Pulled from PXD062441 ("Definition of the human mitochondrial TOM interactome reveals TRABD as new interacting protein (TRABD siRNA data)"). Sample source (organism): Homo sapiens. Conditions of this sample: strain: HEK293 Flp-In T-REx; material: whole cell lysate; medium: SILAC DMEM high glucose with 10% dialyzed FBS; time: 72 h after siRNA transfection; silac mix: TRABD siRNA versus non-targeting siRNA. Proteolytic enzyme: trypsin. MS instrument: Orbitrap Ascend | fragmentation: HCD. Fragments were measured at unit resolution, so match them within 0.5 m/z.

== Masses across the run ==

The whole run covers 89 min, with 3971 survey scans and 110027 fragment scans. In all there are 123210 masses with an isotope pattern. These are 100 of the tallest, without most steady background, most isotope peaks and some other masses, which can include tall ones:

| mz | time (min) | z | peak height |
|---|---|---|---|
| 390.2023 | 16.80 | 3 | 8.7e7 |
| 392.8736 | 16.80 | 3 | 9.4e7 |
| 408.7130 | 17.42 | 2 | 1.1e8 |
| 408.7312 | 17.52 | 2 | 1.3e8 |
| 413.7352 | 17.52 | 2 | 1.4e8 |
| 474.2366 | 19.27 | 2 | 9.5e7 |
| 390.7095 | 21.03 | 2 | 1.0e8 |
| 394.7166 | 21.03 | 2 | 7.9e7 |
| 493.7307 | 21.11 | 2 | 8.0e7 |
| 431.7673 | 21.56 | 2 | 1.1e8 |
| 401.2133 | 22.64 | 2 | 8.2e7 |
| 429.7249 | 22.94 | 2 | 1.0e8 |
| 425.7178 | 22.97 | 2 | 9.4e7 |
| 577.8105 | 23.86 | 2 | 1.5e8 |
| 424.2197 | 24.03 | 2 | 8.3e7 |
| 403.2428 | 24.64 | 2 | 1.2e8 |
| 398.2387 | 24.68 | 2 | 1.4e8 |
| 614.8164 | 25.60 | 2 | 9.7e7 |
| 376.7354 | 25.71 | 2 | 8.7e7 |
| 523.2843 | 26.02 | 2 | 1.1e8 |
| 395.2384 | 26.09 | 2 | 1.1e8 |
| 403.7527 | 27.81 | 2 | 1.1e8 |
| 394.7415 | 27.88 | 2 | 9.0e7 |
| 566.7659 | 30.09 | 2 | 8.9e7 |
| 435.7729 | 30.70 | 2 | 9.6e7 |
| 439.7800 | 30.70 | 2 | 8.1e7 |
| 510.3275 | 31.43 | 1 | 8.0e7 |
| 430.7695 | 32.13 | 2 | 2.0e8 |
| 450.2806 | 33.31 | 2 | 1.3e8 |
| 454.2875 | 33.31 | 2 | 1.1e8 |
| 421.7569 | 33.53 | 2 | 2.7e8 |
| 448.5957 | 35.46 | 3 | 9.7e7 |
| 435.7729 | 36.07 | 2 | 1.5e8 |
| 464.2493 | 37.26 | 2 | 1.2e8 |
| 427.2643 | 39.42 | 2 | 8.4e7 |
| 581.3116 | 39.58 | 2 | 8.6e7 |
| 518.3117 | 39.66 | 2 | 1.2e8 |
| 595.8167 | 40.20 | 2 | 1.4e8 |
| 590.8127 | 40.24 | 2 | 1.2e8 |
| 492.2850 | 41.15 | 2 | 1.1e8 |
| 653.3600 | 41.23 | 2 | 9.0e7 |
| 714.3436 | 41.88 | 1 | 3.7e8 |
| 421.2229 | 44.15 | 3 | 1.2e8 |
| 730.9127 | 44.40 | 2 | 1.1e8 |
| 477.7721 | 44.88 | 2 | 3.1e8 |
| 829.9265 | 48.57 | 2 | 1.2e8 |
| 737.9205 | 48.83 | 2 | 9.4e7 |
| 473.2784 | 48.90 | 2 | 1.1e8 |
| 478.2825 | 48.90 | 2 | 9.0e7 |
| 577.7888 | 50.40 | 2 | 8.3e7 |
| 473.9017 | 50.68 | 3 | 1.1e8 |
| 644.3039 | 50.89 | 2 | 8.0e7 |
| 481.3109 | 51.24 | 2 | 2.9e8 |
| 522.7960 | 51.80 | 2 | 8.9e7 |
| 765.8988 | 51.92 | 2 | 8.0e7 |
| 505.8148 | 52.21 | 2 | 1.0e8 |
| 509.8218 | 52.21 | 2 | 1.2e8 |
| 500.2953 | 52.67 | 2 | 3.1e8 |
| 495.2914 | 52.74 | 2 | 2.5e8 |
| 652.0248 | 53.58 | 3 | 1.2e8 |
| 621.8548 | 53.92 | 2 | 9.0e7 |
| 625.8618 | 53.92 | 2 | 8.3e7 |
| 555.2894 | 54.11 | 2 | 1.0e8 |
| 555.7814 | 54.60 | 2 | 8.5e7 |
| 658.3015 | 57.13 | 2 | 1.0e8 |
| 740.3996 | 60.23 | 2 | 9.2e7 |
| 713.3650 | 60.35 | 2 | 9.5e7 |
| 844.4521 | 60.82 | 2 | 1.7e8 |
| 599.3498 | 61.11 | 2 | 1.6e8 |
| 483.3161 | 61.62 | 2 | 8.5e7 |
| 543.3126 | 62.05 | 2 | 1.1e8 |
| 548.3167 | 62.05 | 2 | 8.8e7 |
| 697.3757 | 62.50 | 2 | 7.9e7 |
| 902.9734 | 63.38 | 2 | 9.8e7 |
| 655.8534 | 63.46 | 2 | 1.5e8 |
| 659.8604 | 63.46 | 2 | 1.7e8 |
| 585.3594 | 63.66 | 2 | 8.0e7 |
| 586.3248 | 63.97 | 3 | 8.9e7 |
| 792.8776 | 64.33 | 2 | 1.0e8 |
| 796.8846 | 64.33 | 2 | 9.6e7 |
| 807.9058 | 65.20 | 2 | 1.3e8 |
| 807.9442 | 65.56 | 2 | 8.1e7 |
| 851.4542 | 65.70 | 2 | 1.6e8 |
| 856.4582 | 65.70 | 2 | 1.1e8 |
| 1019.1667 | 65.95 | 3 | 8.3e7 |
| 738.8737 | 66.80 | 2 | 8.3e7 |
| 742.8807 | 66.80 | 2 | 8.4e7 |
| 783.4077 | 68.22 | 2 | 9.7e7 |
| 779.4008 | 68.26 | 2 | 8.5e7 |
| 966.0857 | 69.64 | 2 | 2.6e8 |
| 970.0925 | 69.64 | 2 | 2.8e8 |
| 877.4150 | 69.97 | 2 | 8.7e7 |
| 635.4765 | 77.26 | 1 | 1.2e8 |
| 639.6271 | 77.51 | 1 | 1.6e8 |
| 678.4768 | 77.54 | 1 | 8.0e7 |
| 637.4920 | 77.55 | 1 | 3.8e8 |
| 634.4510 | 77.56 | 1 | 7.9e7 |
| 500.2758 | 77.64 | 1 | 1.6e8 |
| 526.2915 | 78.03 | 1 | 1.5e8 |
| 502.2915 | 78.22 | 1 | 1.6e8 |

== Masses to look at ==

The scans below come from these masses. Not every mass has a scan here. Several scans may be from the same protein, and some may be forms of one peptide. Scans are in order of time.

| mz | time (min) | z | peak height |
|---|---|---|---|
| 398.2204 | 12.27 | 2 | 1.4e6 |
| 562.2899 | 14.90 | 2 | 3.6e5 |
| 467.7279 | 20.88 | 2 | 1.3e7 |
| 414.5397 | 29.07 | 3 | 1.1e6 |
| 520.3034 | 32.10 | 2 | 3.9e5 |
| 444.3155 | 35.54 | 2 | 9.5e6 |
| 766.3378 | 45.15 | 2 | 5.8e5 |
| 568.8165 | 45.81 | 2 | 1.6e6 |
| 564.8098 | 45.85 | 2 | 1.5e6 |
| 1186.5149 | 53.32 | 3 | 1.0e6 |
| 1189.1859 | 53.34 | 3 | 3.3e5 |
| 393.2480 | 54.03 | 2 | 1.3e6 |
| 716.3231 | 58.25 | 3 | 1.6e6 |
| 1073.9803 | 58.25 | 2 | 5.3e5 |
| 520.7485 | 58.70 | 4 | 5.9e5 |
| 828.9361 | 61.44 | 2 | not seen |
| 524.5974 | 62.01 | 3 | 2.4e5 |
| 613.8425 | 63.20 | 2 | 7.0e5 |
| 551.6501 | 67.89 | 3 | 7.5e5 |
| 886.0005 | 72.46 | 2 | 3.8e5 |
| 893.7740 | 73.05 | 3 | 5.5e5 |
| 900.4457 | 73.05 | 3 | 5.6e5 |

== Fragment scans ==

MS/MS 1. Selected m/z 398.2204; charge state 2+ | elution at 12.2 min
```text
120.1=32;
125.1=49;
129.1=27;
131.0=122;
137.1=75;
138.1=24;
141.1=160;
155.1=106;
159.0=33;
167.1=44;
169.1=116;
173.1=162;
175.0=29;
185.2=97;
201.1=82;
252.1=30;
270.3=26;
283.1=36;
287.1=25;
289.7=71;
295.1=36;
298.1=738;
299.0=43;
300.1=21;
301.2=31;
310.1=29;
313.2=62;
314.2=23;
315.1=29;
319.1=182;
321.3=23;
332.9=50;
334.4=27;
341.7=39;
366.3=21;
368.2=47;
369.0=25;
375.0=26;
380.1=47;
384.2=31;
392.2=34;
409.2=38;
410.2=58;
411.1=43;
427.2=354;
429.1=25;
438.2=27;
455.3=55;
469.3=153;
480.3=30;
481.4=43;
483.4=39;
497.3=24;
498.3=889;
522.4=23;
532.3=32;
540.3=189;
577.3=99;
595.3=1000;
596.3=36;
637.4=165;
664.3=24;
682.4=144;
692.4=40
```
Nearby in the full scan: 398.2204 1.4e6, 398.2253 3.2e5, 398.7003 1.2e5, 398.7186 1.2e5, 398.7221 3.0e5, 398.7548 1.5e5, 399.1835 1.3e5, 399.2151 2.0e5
Best match: LSPANQR[Label:13C(6)15N(4)], 0.99
Source protein: Transcription intermediary factor 1-beta (TRIM28, Q13263)
Identified fragments:
173.1  a2
185.2  y1
201.1  b2
270.3  a3
295.1  y2-H2O
298.1  b3
313.2  y2
409.2  y3-H2O
410.2  y3-NH3
427.2  y3
498.3  y4
577.3  y5-H2O
595.3  y5
596.3  y5+i
664.3  y6-H2O
682.4  y6

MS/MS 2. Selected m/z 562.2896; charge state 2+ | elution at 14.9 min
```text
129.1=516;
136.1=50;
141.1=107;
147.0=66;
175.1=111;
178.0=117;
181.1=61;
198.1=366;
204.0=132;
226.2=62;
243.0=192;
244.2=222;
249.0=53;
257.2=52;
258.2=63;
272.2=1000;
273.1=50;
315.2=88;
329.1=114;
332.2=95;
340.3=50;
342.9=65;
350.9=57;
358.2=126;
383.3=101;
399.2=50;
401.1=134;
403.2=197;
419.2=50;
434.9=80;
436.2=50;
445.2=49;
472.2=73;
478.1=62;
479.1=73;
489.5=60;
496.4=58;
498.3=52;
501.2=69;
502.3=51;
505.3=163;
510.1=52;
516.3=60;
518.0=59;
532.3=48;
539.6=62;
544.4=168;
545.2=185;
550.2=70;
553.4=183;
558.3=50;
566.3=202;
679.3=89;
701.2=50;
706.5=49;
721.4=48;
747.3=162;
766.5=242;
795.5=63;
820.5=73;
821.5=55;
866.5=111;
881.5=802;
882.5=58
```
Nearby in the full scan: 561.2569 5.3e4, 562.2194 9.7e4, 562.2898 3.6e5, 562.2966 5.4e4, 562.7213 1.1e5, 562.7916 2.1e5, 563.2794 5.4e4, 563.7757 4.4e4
Best match: [Carbamidomethyl]-GKDSLYAQGK, 0.85
Source protein: Large ribosomal subunit protein eL42 (RPL36A, P83881)
Identified fragments:
129.1  y1-H2O
136.1  Imm-Y
147.0  y1
204.0  y2
226.2  b2-NH3
243.0  b2
315.2  y3-NH3
332.2  y3
358.2  b3
403.2  y4
445.2  b4
505.3  y9^2
553.4  precursor-H2O^2
558.3  b5
566.3  y5
679.3  y6
721.4  b6
766.5  y7
881.5  y8
882.5  y8+i

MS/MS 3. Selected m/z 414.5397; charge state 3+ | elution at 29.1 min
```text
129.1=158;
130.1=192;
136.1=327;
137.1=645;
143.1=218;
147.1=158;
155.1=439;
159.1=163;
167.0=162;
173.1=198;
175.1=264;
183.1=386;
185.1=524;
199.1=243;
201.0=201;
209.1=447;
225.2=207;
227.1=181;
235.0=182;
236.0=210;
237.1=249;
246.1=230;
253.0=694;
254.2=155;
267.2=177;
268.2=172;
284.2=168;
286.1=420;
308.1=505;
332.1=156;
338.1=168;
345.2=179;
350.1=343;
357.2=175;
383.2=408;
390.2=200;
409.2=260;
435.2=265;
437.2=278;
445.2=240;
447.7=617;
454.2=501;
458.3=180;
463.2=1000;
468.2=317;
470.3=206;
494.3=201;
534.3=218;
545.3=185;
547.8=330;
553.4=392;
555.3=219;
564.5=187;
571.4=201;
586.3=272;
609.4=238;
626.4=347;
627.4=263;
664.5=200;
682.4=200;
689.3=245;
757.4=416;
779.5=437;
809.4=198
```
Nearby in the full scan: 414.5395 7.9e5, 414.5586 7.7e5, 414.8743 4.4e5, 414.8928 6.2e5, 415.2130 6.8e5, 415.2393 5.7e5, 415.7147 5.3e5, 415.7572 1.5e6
Best match: FAEHGETLAMK[Label:13C(6)15N(2)], 0.99
Source protein: N-alpha-acetyltransferase 15, NatA auxiliary subunit (NAA15, Q9BXJ9) (or a close relative)
Identified fragments:
137.1  y1-H2O
155.1  y1
201.0  b2-H2O
286.1  y2
357.2  y3
447.7  y8^2
470.3  y4
547.8  y10^2
571.4  y5
757.4  y7

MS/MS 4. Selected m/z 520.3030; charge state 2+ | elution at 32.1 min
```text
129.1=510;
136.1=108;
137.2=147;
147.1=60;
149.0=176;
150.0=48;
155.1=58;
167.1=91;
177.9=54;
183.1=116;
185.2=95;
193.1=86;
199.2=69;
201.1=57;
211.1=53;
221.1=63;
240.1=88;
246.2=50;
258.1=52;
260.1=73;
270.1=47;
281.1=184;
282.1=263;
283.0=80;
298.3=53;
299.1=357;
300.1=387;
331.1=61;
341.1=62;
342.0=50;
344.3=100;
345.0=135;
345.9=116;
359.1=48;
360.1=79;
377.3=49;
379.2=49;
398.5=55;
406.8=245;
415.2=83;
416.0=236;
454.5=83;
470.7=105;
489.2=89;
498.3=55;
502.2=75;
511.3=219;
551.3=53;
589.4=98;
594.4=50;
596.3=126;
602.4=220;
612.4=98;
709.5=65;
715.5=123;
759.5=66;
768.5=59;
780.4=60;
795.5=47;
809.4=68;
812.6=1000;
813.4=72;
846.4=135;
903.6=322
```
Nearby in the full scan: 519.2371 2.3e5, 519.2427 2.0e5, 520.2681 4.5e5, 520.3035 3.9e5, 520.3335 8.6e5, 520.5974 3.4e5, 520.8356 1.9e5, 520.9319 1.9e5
Best match: K[Label:13C(6)15N(2)]GSFSALVGR[Label:13C(6)15N(4)], 0.99
Source protein: Cullin-4A (CUL4A, Q13619)
Identified fragments:
167.1  y1-H2O
185.2  y1
281.1  b3
341.1  y3
498.3  b5-NH3
511.3  precursor-H2O^2
594.4  y6-H2O
612.4  y6
759.5  y7
780.4  b8-H2O
846.4  y8
903.6  y9

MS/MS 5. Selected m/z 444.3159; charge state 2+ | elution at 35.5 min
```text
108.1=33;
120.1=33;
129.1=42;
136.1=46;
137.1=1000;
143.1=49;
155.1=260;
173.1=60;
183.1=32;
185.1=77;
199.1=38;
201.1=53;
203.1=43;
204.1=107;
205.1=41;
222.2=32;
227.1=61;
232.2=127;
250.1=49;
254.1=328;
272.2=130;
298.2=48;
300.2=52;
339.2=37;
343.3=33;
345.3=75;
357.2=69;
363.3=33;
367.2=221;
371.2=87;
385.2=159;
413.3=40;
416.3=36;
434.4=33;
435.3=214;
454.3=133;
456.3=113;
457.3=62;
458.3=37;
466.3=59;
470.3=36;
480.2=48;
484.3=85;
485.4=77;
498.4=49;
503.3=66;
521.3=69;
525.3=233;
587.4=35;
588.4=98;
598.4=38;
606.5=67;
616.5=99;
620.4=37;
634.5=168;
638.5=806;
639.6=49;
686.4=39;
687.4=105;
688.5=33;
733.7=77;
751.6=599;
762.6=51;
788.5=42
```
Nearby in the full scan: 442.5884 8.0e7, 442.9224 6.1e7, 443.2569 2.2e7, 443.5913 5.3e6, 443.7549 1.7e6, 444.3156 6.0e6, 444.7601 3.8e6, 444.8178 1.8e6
Best match: K[Label:13C(6)15N(2)]LLASLVK[Label:13C(6)15N(2)], 0.99
Source protein: Transcription intermediary factor 1-beta (TRIM28, Q13263)
Identified fragments:
137.1  y1-H2O
155.1  y1
222.2  a2
232.2  b2-H2O
250.1  b2
254.1  y2
345.3  b3-H2O
363.3  b3
367.2  y3
416.3  b4-H2O
434.4  b4
435.3  precursor-H2O^2
454.3  y4
503.3  b5-H2O
521.3  b5
525.3  y5
606.5  a6
616.5  b6-H2O
620.4  y6-H2O
634.5  b6
638.5  y6
639.6  y6+i
751.6  y7

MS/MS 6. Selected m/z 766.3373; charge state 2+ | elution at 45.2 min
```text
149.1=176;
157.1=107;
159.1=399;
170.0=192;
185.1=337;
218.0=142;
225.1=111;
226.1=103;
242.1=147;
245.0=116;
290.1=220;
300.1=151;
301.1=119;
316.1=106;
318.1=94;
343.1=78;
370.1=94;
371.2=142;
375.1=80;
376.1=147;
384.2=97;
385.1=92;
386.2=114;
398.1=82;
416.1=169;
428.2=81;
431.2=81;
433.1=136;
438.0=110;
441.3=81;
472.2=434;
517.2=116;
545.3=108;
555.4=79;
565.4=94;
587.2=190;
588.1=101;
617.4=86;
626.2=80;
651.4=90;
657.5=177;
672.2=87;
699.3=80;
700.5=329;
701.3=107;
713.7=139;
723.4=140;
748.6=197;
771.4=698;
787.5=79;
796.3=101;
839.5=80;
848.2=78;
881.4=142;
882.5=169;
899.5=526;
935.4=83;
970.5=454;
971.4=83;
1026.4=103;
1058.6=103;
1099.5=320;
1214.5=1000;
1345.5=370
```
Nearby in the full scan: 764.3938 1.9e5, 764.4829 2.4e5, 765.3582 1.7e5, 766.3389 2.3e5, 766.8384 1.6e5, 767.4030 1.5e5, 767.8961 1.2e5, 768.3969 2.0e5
Best match: WMDEAQALDTADR[Label:13C(6)15N(4)], 0.99
Source protein: N-alpha-acetyltransferase 15, NatA auxiliary subunit (NAA15, Q9BXJ9)
Identified fragments:
185.1  y1
290.1  a2
300.1  y2 or b2-H2O
318.1  b2
371.2  y3
386.2  y7^2
433.1  b3
472.2  y4
587.2  y5
700.5  y6
701.3  y6+i
771.4  y7
881.4  y8-H2O
899.5  y8
970.5  y9
971.4  y9+i
1099.5  y10
1214.5  y11
1345.5  y12

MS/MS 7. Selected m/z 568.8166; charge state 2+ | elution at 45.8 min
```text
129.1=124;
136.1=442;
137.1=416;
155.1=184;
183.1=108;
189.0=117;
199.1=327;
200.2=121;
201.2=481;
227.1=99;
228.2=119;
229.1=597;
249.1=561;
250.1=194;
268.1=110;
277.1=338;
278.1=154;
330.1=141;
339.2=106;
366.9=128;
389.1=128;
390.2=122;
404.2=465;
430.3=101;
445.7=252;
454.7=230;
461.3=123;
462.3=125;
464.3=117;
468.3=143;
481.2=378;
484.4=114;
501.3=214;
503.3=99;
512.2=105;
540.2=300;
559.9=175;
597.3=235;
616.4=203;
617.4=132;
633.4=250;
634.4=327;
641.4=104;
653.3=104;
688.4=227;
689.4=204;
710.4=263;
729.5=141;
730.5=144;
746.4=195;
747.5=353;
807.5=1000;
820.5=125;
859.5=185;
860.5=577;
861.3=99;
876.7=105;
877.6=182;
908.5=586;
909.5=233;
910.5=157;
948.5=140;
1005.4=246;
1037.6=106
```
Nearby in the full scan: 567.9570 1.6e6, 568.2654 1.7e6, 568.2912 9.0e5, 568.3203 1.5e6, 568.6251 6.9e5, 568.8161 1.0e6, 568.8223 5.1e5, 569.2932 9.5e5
Best match: VETPLEEAIK[Label:13C(6)15N(2)], 0.99
Source protein: N-alpha-acetyltransferase 15, NatA auxiliary subunit (NAA15, Q9BXJ9)
Identified fragments:
155.1  y1
201.2  a2
229.1  b2
268.1  y2
330.1  b3
339.2  y3
404.2  y7^2
454.7  y8^2
468.3  y4
540.2  b5
559.9  precursor-H2O^2
597.3  y5
641.4  a6
710.4  y6
807.5  y7
908.5  y8
909.5  y8+i
1037.6  y9

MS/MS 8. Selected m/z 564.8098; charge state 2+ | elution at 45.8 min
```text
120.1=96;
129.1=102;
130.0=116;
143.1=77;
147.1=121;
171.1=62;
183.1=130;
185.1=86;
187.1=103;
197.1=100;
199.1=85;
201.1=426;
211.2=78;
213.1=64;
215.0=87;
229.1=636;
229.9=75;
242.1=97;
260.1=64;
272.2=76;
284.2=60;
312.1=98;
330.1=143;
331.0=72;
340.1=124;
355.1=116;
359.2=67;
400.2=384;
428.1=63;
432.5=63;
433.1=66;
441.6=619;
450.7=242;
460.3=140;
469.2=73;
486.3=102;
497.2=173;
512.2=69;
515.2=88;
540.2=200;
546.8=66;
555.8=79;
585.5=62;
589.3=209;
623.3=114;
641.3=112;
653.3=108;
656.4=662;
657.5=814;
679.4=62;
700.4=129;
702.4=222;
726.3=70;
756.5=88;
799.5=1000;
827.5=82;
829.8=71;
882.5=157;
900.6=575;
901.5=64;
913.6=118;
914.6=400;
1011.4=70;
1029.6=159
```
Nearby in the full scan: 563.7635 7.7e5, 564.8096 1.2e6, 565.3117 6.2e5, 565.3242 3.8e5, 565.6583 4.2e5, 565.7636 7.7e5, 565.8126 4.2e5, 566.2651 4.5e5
Compared with scan 7, the neutral mass is about 8.01 Da lighter. The peaks in common include scan 7's b2, b3 and b5. Shifted by that mass: that scan's y1 to 147.1, y2 to 260.1, y4 to 460.3, y5 to 589.3, y6 to 702.4.
Best match: VETPLEEAIK, 0.99
Source protein: N-alpha-acetyltransferase 15, NatA auxiliary subunit (NAA15, Q9BXJ9)
Identified fragments:
129.1  y1-H2O
130.0  y1-NH3
147.1  y1
201.1  a2
211.2  b2-H2O
229.1  b2
242.1  y2-H2O
260.1  y2
312.1  b3-H2O
330.1  b3
400.2  y7^2
450.7  y8^2
460.3  y4
540.2  b5
555.8  precursor-H2O^2
589.3  y5
641.3  a6
702.4  y6
799.5  y7
882.5  y8-H2O
900.6  y8
901.5  y8+i
1029.6  y9

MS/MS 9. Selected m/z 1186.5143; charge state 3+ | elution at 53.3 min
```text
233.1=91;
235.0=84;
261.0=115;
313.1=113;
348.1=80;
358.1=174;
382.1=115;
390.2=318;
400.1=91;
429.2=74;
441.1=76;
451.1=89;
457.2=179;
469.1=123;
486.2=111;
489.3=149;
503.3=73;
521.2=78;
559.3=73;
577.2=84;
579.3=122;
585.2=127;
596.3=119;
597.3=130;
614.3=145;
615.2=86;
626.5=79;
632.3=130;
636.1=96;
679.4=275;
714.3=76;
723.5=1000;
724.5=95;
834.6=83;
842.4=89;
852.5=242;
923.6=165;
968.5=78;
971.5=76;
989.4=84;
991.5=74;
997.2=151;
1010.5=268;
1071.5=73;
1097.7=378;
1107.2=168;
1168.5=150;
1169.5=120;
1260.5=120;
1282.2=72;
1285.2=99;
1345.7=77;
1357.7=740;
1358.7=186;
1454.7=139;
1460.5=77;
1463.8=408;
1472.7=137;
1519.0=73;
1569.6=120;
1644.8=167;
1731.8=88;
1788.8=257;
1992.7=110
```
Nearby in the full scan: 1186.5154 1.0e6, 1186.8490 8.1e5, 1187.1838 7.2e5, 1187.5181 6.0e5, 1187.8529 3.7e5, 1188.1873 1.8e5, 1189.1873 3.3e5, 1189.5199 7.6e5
Best match: QGSGSSQPMEVQEGYGFGSGDDPYSSAEPHVSGVK, 0.99
Source protein: Transcription intermediary factor 1-beta (TRIM28, Q13263)
Identified fragments:
313.1  b4-NH3
390.2  y4
400.1  b5-NH3
486.2  b6-H2O
489.3  y5
597.3  y18^3
614.3  b7-H2O
626.5  y6
632.3  b7
679.4  y13^2
723.5  y7
724.5  y7+i
842.4  b9-H2O
852.5  y8
923.6  y9
968.5  y19^2
971.5  b10-H2O
989.4  b10
997.2  y20^2
1010.5  y10
1071.5  b11-NH3
1097.7  y11
1107.2  y22^2
1260.5  y12
1285.2  y25^2
1345.7  b13
1357.7  y13
1358.7  y13+i
1454.7  y14-H2O or y28-H2O^2
1463.8  y28^2
1472.7  y14
1644.8  y16
1731.8  y17
1788.8  y18

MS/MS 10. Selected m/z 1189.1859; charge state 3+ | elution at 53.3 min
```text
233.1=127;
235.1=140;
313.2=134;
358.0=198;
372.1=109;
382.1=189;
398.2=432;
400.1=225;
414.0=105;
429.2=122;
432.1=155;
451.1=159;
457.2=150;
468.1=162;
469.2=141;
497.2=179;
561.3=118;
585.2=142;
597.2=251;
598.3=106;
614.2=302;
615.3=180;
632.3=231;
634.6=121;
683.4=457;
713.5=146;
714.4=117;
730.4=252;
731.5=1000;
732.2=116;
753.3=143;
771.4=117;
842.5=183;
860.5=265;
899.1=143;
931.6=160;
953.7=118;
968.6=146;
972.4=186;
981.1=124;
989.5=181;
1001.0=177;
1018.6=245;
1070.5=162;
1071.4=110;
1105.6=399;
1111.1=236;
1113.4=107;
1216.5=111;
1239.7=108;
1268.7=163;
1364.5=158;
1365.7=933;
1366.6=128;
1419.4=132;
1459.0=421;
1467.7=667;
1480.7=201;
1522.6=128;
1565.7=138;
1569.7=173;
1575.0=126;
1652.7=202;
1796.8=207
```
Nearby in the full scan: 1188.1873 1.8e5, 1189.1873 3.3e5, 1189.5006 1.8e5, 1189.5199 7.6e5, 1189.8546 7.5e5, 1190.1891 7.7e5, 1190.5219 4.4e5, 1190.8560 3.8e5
Relative to scan 9, this peptide measures about 8.01 Da heavier. Shared peaks include that scan's b7 and b10. Moved by the same mass: scan 9's y4 to 398.2, y5 to 497.2, y6 to 634.6, y7 to 731.5, y9 to 931.6.
Best match: QGSGSSQPMEVQEGYGFGSGDDPYSSAEPHVSGVK[Label:13C(6)15N(2)], 0.99
Source protein: Transcription intermediary factor 1-beta (TRIM28, Q13263)
Identified fragments:
313.2  b4-NH3
398.2  y4
400.1  b5-NH3
497.2  y5
614.2  b7-H2O
632.3  b7
634.6  y6
683.4  y13^2
713.5  y7-H2O
731.5  y7
842.5  y8-H2O or b9-H2O
860.5  y8 or b9
899.1  y18^2
931.6  y9
972.4  y19^2 or b10-NH3
989.5  b10
1001.0  y20^2
1018.6  y10
1070.5  b11-H2O
1071.4  b11-H2O+i
1105.6  y11
1111.1  y22^2
1216.5  b12
1239.7  y24^2
1268.7  y12
1365.7  y13
1366.6  y13+i
1419.4  y27^2
1467.7  y28^2
1480.7  y14
1565.7  b15
1652.7  y16
1796.8  y18

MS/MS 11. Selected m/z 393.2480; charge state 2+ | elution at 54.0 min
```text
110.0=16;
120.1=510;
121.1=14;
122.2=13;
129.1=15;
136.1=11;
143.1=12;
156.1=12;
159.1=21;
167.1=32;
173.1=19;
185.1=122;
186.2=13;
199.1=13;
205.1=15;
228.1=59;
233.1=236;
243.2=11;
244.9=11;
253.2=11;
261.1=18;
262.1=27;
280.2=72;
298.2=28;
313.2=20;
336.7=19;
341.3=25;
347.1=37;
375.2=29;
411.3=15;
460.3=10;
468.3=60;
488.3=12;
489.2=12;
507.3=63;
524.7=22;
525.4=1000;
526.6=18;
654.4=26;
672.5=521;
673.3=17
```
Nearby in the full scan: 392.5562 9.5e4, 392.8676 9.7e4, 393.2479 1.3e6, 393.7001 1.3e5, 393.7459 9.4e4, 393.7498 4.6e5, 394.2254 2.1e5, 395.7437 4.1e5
Best match: LFGGLLR[Label:13C(6)15N(4)], 0.99
Source protein: Cartilage-associated protein (CRTAP, O75718)
Identified fragments:
120.1  Imm-F
167.1  y1-H2O
185.1  y1
233.1  a2
280.2  y2-H2O
298.2  y2
347.1  a4
375.2  b4
468.3  y4
507.3  y5-H2O
525.4  y5
654.4  y6-H2O
672.5  y6
673.3  y6+i

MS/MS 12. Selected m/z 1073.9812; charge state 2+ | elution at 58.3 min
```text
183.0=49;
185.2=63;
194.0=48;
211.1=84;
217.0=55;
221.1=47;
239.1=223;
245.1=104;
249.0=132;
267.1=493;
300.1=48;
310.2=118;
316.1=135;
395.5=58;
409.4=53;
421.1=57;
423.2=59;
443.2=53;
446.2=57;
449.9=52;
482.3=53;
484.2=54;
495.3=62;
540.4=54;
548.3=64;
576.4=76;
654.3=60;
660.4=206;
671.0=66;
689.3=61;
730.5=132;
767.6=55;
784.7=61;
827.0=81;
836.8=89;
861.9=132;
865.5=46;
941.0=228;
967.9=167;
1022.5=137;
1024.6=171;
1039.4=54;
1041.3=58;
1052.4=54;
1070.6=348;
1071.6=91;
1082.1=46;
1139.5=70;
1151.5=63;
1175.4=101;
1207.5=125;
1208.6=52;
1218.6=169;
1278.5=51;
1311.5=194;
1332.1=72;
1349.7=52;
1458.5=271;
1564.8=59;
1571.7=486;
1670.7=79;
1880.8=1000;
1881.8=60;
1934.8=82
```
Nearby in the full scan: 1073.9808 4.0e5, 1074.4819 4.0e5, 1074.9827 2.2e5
Best match: HEPLVLFC[Carbamidomethyl]ESC[Carbamidomethyl]DTLTC[Carbamidomethyl]R[Label:13C(6)15N(4)], 0.99
Source protein: Transcription intermediary factor 1-beta (TRIM28, Q13263)
Identified fragments:
185.2  y1
239.1  a2
249.0  b2-H2O
267.1  b2
446.2  y3
548.3  a5
576.4  b5
660.4  y5
689.3  b6
827.0  y13-H2O^2
941.0  y15^2
1022.5  y8
1151.5  y9
1311.5  y10
1458.5  y11
1571.7  y12
1670.7  y13
1880.8  y15
1881.8  y15+i
1934.8  a16

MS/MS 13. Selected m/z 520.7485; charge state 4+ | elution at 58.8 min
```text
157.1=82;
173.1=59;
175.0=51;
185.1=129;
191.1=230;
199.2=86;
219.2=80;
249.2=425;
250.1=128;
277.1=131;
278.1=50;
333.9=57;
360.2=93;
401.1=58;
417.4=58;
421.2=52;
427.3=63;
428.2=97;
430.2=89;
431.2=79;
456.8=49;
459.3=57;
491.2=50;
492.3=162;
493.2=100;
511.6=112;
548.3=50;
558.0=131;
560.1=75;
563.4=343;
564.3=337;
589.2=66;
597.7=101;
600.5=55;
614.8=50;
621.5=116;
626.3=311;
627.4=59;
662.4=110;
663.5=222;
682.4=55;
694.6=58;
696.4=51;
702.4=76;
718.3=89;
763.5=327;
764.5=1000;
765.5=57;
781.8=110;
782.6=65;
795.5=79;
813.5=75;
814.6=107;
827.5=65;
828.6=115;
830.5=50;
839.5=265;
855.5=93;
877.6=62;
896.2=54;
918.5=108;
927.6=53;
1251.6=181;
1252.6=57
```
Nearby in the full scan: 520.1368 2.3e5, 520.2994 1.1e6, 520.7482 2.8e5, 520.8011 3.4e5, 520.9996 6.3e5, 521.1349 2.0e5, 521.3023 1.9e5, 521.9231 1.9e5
Best match: AFAIDSSHPWLHEC[Carbamidomethyl]MIR[Label:13C(6)15N(4)], 0.99
Source protein: N-alpha-acetyltransferase 15, NatA auxiliary subunit (NAA15, Q9BXJ9)
Identified fragments:
185.1  y1
191.1  a2
219.2  b2
428.2  y6^2
560.1  y13^3
589.2  y4
597.7  y14^3
621.5  y15^3
626.3  y9^2
718.3  y5
781.8  y12^2
830.5  y13-H2O^2
839.5  y13^2
855.5  y6
896.2  y14^2
1251.6  y9
1252.6  y9+i

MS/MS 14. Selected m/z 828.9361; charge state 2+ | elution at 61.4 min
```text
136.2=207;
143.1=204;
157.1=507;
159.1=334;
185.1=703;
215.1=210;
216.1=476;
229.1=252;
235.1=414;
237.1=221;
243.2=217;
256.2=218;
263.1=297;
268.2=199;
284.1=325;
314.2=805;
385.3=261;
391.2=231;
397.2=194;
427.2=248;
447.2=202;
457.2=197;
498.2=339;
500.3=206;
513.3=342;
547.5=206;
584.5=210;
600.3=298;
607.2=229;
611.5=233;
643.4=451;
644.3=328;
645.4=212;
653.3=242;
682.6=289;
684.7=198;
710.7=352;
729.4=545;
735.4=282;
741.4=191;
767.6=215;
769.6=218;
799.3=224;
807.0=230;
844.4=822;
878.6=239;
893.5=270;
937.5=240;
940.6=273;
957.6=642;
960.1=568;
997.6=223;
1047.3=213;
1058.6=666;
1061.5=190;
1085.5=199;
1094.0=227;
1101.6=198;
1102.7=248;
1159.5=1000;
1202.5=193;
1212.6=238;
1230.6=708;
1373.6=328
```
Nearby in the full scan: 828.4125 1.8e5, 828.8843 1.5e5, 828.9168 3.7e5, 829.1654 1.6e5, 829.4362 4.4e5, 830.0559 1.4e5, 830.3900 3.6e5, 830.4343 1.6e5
Best match: AIELATTLDESLTNR[Label:13C(6)15N(4)], 0.99
Source protein: N-alpha-acetyltransferase 15, NatA auxiliary subunit (NAA15, Q9BXJ9)
Identified fragments:
157.1  a2
185.1  y1 or b2
314.2  b3
427.2  b4
498.2  b5
513.3  y4
600.3  y5
729.4  y6
844.4  y7
957.6  y8
1058.6  y9
1159.5  y10
1212.6  y11-H2O
1230.6  y11

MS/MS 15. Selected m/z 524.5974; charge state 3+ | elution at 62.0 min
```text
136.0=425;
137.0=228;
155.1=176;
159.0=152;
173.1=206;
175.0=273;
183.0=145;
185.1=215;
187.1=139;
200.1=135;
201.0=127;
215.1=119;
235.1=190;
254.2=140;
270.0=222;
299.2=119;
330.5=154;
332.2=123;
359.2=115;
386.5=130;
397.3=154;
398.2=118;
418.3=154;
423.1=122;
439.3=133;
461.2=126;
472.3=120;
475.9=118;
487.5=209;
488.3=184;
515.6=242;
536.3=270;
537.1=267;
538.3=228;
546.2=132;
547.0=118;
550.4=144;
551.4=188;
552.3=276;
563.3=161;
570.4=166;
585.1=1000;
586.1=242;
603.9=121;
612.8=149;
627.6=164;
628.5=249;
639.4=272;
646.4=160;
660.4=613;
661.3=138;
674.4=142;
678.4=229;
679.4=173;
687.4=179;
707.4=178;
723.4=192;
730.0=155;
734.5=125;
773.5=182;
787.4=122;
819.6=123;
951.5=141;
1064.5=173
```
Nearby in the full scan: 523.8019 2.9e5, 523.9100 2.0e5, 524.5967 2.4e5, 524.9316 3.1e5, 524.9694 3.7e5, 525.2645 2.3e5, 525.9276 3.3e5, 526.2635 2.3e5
Best match: ISFC[Carbamidomethyl]LDIHNMSVK[Label:13C(6)15N(2)], 0.99
Source protein: 26S proteasome non-ATPase regulatory subunit 3 (PSMD3, O43242)
Identified fragments:
155.1  y1
173.1  a2
183.0  b2-H2O
254.2  y2
472.3  y4
612.8  y10^2
723.4  y6
730.0  y12^2
951.5  y8
1064.5  y9

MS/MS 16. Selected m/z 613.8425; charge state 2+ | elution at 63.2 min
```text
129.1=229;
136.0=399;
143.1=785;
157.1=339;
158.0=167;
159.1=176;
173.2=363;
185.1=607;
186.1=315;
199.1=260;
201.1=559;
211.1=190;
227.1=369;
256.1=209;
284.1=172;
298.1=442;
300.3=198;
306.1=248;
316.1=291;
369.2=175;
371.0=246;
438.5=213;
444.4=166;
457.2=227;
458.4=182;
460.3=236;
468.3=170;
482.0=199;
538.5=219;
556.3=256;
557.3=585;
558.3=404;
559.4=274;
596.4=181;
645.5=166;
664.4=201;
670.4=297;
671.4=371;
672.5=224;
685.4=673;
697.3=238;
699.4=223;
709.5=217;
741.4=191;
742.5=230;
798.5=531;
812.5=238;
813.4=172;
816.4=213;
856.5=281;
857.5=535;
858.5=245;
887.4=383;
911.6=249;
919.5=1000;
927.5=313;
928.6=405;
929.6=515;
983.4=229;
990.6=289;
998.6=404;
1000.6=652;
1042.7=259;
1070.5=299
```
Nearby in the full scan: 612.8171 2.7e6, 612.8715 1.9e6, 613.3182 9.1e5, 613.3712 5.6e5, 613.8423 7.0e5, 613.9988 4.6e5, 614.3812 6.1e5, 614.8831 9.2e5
Best match: DLSLLQIQMR[Label:13C(6)15N(4)], 0.99
Source protein: N-alpha-acetyltransferase 15, NatA auxiliary subunit (NAA15, Q9BXJ9) (or a close relative)
Identified fragments:
185.1  y1
201.1  a2
211.1  b2-H2O
298.1  b3-H2O or y2-H2O
316.1  y2 or b3
556.3  y9^2
557.3  y4
670.4  b6
685.4  y5
798.5  y6
911.6  y7 or b8
998.6  y8

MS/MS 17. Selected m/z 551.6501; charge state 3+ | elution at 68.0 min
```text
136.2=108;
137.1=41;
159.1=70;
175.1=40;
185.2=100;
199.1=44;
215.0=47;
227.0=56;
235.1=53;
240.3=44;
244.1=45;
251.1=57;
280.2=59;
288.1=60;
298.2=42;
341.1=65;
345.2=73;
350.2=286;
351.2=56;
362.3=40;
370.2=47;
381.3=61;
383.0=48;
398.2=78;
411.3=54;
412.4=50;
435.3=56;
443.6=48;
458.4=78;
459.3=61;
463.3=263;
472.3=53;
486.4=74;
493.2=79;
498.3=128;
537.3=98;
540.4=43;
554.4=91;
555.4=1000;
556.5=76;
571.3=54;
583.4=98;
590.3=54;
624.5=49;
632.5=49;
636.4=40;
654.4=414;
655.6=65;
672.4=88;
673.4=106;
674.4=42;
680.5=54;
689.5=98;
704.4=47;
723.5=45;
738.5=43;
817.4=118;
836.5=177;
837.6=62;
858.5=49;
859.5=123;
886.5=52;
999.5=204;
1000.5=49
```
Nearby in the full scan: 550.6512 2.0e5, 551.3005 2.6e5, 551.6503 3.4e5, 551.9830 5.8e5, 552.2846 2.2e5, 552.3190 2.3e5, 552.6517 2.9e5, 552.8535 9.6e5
Best match: VLHIPEFYVGSILR[Label:13C(6)15N(4)], 0.99
Source protein: Large ribosomal subunit protein bL19m (MRPL19, P49406)
Identified fragments:
136.2  Imm-Y
185.2  y1
280.2  y2-H2O
298.2  y2
345.2  b6^2
350.2  b3
351.2  b3+i
411.3  y3
463.3  b4
498.3  y4
537.3  y5-H2O
555.4  y5
556.5  y5+i
636.4  y6-H2O
654.4  y6
655.6  y6+i
672.4  b6-NH3
689.5  b6
817.4  y7
836.5  b7
837.6  b7+i
999.5  b8
1000.5  b8+i

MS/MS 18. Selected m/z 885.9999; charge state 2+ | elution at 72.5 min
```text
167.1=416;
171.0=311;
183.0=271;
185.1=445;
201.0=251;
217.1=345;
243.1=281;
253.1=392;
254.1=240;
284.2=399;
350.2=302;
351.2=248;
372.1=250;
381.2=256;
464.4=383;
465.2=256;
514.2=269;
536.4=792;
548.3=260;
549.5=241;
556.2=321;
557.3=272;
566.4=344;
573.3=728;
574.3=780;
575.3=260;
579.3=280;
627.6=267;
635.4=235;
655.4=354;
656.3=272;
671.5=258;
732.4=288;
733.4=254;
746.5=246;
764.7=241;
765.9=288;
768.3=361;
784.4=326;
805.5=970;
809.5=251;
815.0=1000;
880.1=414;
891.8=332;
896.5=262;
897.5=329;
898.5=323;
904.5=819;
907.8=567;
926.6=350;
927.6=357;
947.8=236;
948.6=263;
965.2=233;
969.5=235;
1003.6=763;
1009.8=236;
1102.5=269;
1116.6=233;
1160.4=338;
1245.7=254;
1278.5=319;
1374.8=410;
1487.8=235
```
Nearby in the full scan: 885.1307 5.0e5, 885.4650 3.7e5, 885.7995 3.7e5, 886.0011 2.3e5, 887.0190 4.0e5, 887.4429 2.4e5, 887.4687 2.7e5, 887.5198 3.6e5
Best match: VAIIEELVVGYETSLK[Label:13C(6)15N(2)], 0.99
Source protein: N-alpha-acetyltransferase 15, NatA auxiliary subunit (NAA15, Q9BXJ9)
Identified fragments:
171.0  b2
284.2  b3
655.4  b6
805.5  y7
904.5  y8
948.6  b9-H2O
1003.6  y9
1116.6  y10
1245.7  y11
1374.8  y12
1487.8  y13

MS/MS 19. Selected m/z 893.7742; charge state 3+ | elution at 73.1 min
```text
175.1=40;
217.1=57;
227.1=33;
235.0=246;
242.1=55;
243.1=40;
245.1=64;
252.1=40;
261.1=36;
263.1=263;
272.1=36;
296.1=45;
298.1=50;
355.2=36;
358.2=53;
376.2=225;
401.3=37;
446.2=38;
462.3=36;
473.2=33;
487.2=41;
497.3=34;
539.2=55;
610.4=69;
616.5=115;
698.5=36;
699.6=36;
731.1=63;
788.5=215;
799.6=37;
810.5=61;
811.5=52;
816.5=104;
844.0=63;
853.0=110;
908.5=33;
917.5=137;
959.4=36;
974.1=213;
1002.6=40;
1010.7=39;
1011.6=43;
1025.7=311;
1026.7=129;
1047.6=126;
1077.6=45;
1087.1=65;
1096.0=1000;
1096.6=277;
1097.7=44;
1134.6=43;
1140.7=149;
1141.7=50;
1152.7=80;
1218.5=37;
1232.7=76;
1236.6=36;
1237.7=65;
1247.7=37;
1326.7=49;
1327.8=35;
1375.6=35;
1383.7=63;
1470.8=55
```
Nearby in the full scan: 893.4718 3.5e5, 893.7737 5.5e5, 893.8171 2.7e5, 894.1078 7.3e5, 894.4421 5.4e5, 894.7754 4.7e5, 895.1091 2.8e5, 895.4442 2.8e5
Best match: DFLLPFLEEPMDTEADLQFRPR, 0.99
Source protein: 26S proteasome non-ATPase regulatory subunit 3 (PSMD3, O43242)
Identified fragments:
175.1  y1
235.0  a2
263.1  b2
272.1  y2
358.2  b3-H2O
376.2  b3
788.5  y13^2
799.6  y6-NH3
816.5  y6
853.0  y14^2
917.5  y15^2
974.1  y16^2
1002.6  y8
1047.6  y17^2
1096.0  y18^2
1152.7  y19^2
1232.7  y10

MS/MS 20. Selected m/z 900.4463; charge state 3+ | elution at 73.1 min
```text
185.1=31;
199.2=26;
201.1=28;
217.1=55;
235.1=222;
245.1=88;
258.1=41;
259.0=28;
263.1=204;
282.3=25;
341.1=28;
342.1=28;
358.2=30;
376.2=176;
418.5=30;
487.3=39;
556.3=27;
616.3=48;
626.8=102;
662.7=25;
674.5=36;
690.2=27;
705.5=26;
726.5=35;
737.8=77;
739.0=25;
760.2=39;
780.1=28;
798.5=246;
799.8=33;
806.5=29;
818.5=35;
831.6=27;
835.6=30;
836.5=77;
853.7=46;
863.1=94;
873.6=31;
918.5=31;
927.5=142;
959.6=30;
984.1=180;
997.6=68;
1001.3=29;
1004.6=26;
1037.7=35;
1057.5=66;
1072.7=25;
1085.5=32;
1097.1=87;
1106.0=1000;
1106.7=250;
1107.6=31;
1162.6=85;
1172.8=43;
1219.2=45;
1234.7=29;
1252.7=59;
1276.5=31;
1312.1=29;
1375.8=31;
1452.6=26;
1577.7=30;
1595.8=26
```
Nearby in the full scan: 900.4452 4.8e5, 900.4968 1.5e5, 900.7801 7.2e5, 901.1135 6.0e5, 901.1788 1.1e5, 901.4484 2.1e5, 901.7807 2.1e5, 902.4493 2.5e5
Compared with scan 19, this peptide measures about 20.02 Da heavier. The peaks in common include that scan's b2 and b3. Shifted by that mass, divided by the ion's charge: scan 19's y6 to 836.5, y10 to 1252.7, y13^2 to 798.5, y14^2 to 863.1, y15^2 to 927.5.
Best match: DFLLPFLEEPMDTEADLQFR[Label:13C(6)15N(4)]PR[Label:13C(6)15N(4)], 0.99
Source protein: 26S proteasome non-ATPase regulatory subunit 3 (PSMD3, O43242)
Identified fragments:
185.1  y1
235.1  a2
245.1  b2-H2O or b4^2
263.1  b2
282.3  y2
358.2  b3-H2O
376.2  b3
626.8  y10^2
798.5  y13^2
836.5  y6
863.1  y14^2
927.5  y15^2
984.1  y16^2
1004.6  y8-H2O
1057.5  y17^2
1097.1  y18-H2O^2
1106.0  y18^2
1162.6  y19^2
1219.2  y20^2
1234.7  y10-H2O
1252.7  y10
1595.8  y13

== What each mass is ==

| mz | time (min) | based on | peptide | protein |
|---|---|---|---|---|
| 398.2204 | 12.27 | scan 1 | LSPANQR[Label:13C(6)15N(4)] | TRIM28 |
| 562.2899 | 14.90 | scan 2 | [Carbamidomethyl]-GKDSLYAQGK | RPL36A |
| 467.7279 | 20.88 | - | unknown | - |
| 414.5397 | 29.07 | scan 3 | FAEHGETLAMK[Label:13C(6)15N(2)] | NAA15 (or a close relative) |
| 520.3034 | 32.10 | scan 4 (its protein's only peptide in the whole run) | K[Label:13C(6)15N(2)]GSFSALVGR[Label:13C(6)15N(4)] | CUL4A (rests on one peptide) |
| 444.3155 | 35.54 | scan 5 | K[Label:13C(6)15N(2)]LLASLVK[Label:13C(6)15N(2)] | TRIM28 |
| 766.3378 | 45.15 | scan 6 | WMDEAQALDTADR[Label:13C(6)15N(4)] | NAA15 |
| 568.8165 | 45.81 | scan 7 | VETPLEEAIK[Label:13C(6)15N(2)] | NAA15 |
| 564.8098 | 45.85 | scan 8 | VETPLEEAIK | NAA15 |
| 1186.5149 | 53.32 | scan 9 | QGSGSSQPMEVQEGYGFGSGDDPYSSAEPHVSGVK | TRIM28 |
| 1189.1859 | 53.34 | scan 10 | QGSGSSQPMEVQEGYGFGSGDDPYSSAEPHVSGVK[Label:13C(6)15N(2)] | TRIM28 |
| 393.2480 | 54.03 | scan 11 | LFGGLLR[Label:13C(6)15N(4)] | CRTAP |
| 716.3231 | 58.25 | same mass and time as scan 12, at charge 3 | HEPLVLFC[Carbamidomethyl]ESC[Carbamidomethyl]DTLTC[Carbamidomethyl]R[Label:13C(6)15N(4)] | TRIM28 |
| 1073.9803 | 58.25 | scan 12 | HEPLVLFC[Carbamidomethyl]ESC[Carbamidomethyl]DTLTC[Carbamidomethyl]R[Label:13C(6)15N(4)] | TRIM28 |
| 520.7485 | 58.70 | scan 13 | AFAIDSSHPWLHEC[Carbamidomethyl]MIR[Label:13C(6)15N(4)] | NAA15 |
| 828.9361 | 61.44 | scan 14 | AIELATTLDESLTNR[Label:13C(6)15N(4)] | NAA15 |
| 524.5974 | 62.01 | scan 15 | ISFC[Carbamidomethyl]LDIHNMSVK[Label:13C(6)15N(2)] | PSMD3 |
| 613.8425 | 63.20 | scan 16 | DLSLLQIQMR[Label:13C(6)15N(4)] | NAA15 (or a close relative) |
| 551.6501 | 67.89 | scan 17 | VLHIPEFYVGSILR[Label:13C(6)15N(4)] | MRPL19 |
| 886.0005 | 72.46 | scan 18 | VAIIEELVVGYETSLK[Label:13C(6)15N(2)] | NAA15 |
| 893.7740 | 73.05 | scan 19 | DFLLPFLEEPMDTEADLQFRPR | PSMD3 |
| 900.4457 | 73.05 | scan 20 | DFLLPFLEEPMDTEADLQFR[Label:13C(6)15N(4)]PR[Label:13C(6)15N(4)] | PSMD3 |

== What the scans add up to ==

- Scans 1, 5, 9, 10 and 12: 4 peptides of Transcription intermediary factor 1-beta (TRIM28, Q13263). These scans cover residues 214-230, 254-261, 435-469 and 696-702 of its 835 residues.
- Scans 3, 6, 7, 8, 13, 14, 16 and 18: 7 peptides of N-alpha-acetyltransferase 15, NatA auxiliary subunit (NAA15, Q9BXJ9). These scans cover residues 42-52, 119-128, 339-354, 430-442, 650-659, 698-714 and 783-797 of its 866 residues. 2 of the peptides could also come from a close relative.
- Scans 15, 19 and 20: 2 peptides of 26S proteasome non-ATPase regulatory subunit 3 (PSMD3, O43242). These scans cover residues 129-150 and 480-492 of its 534 residues.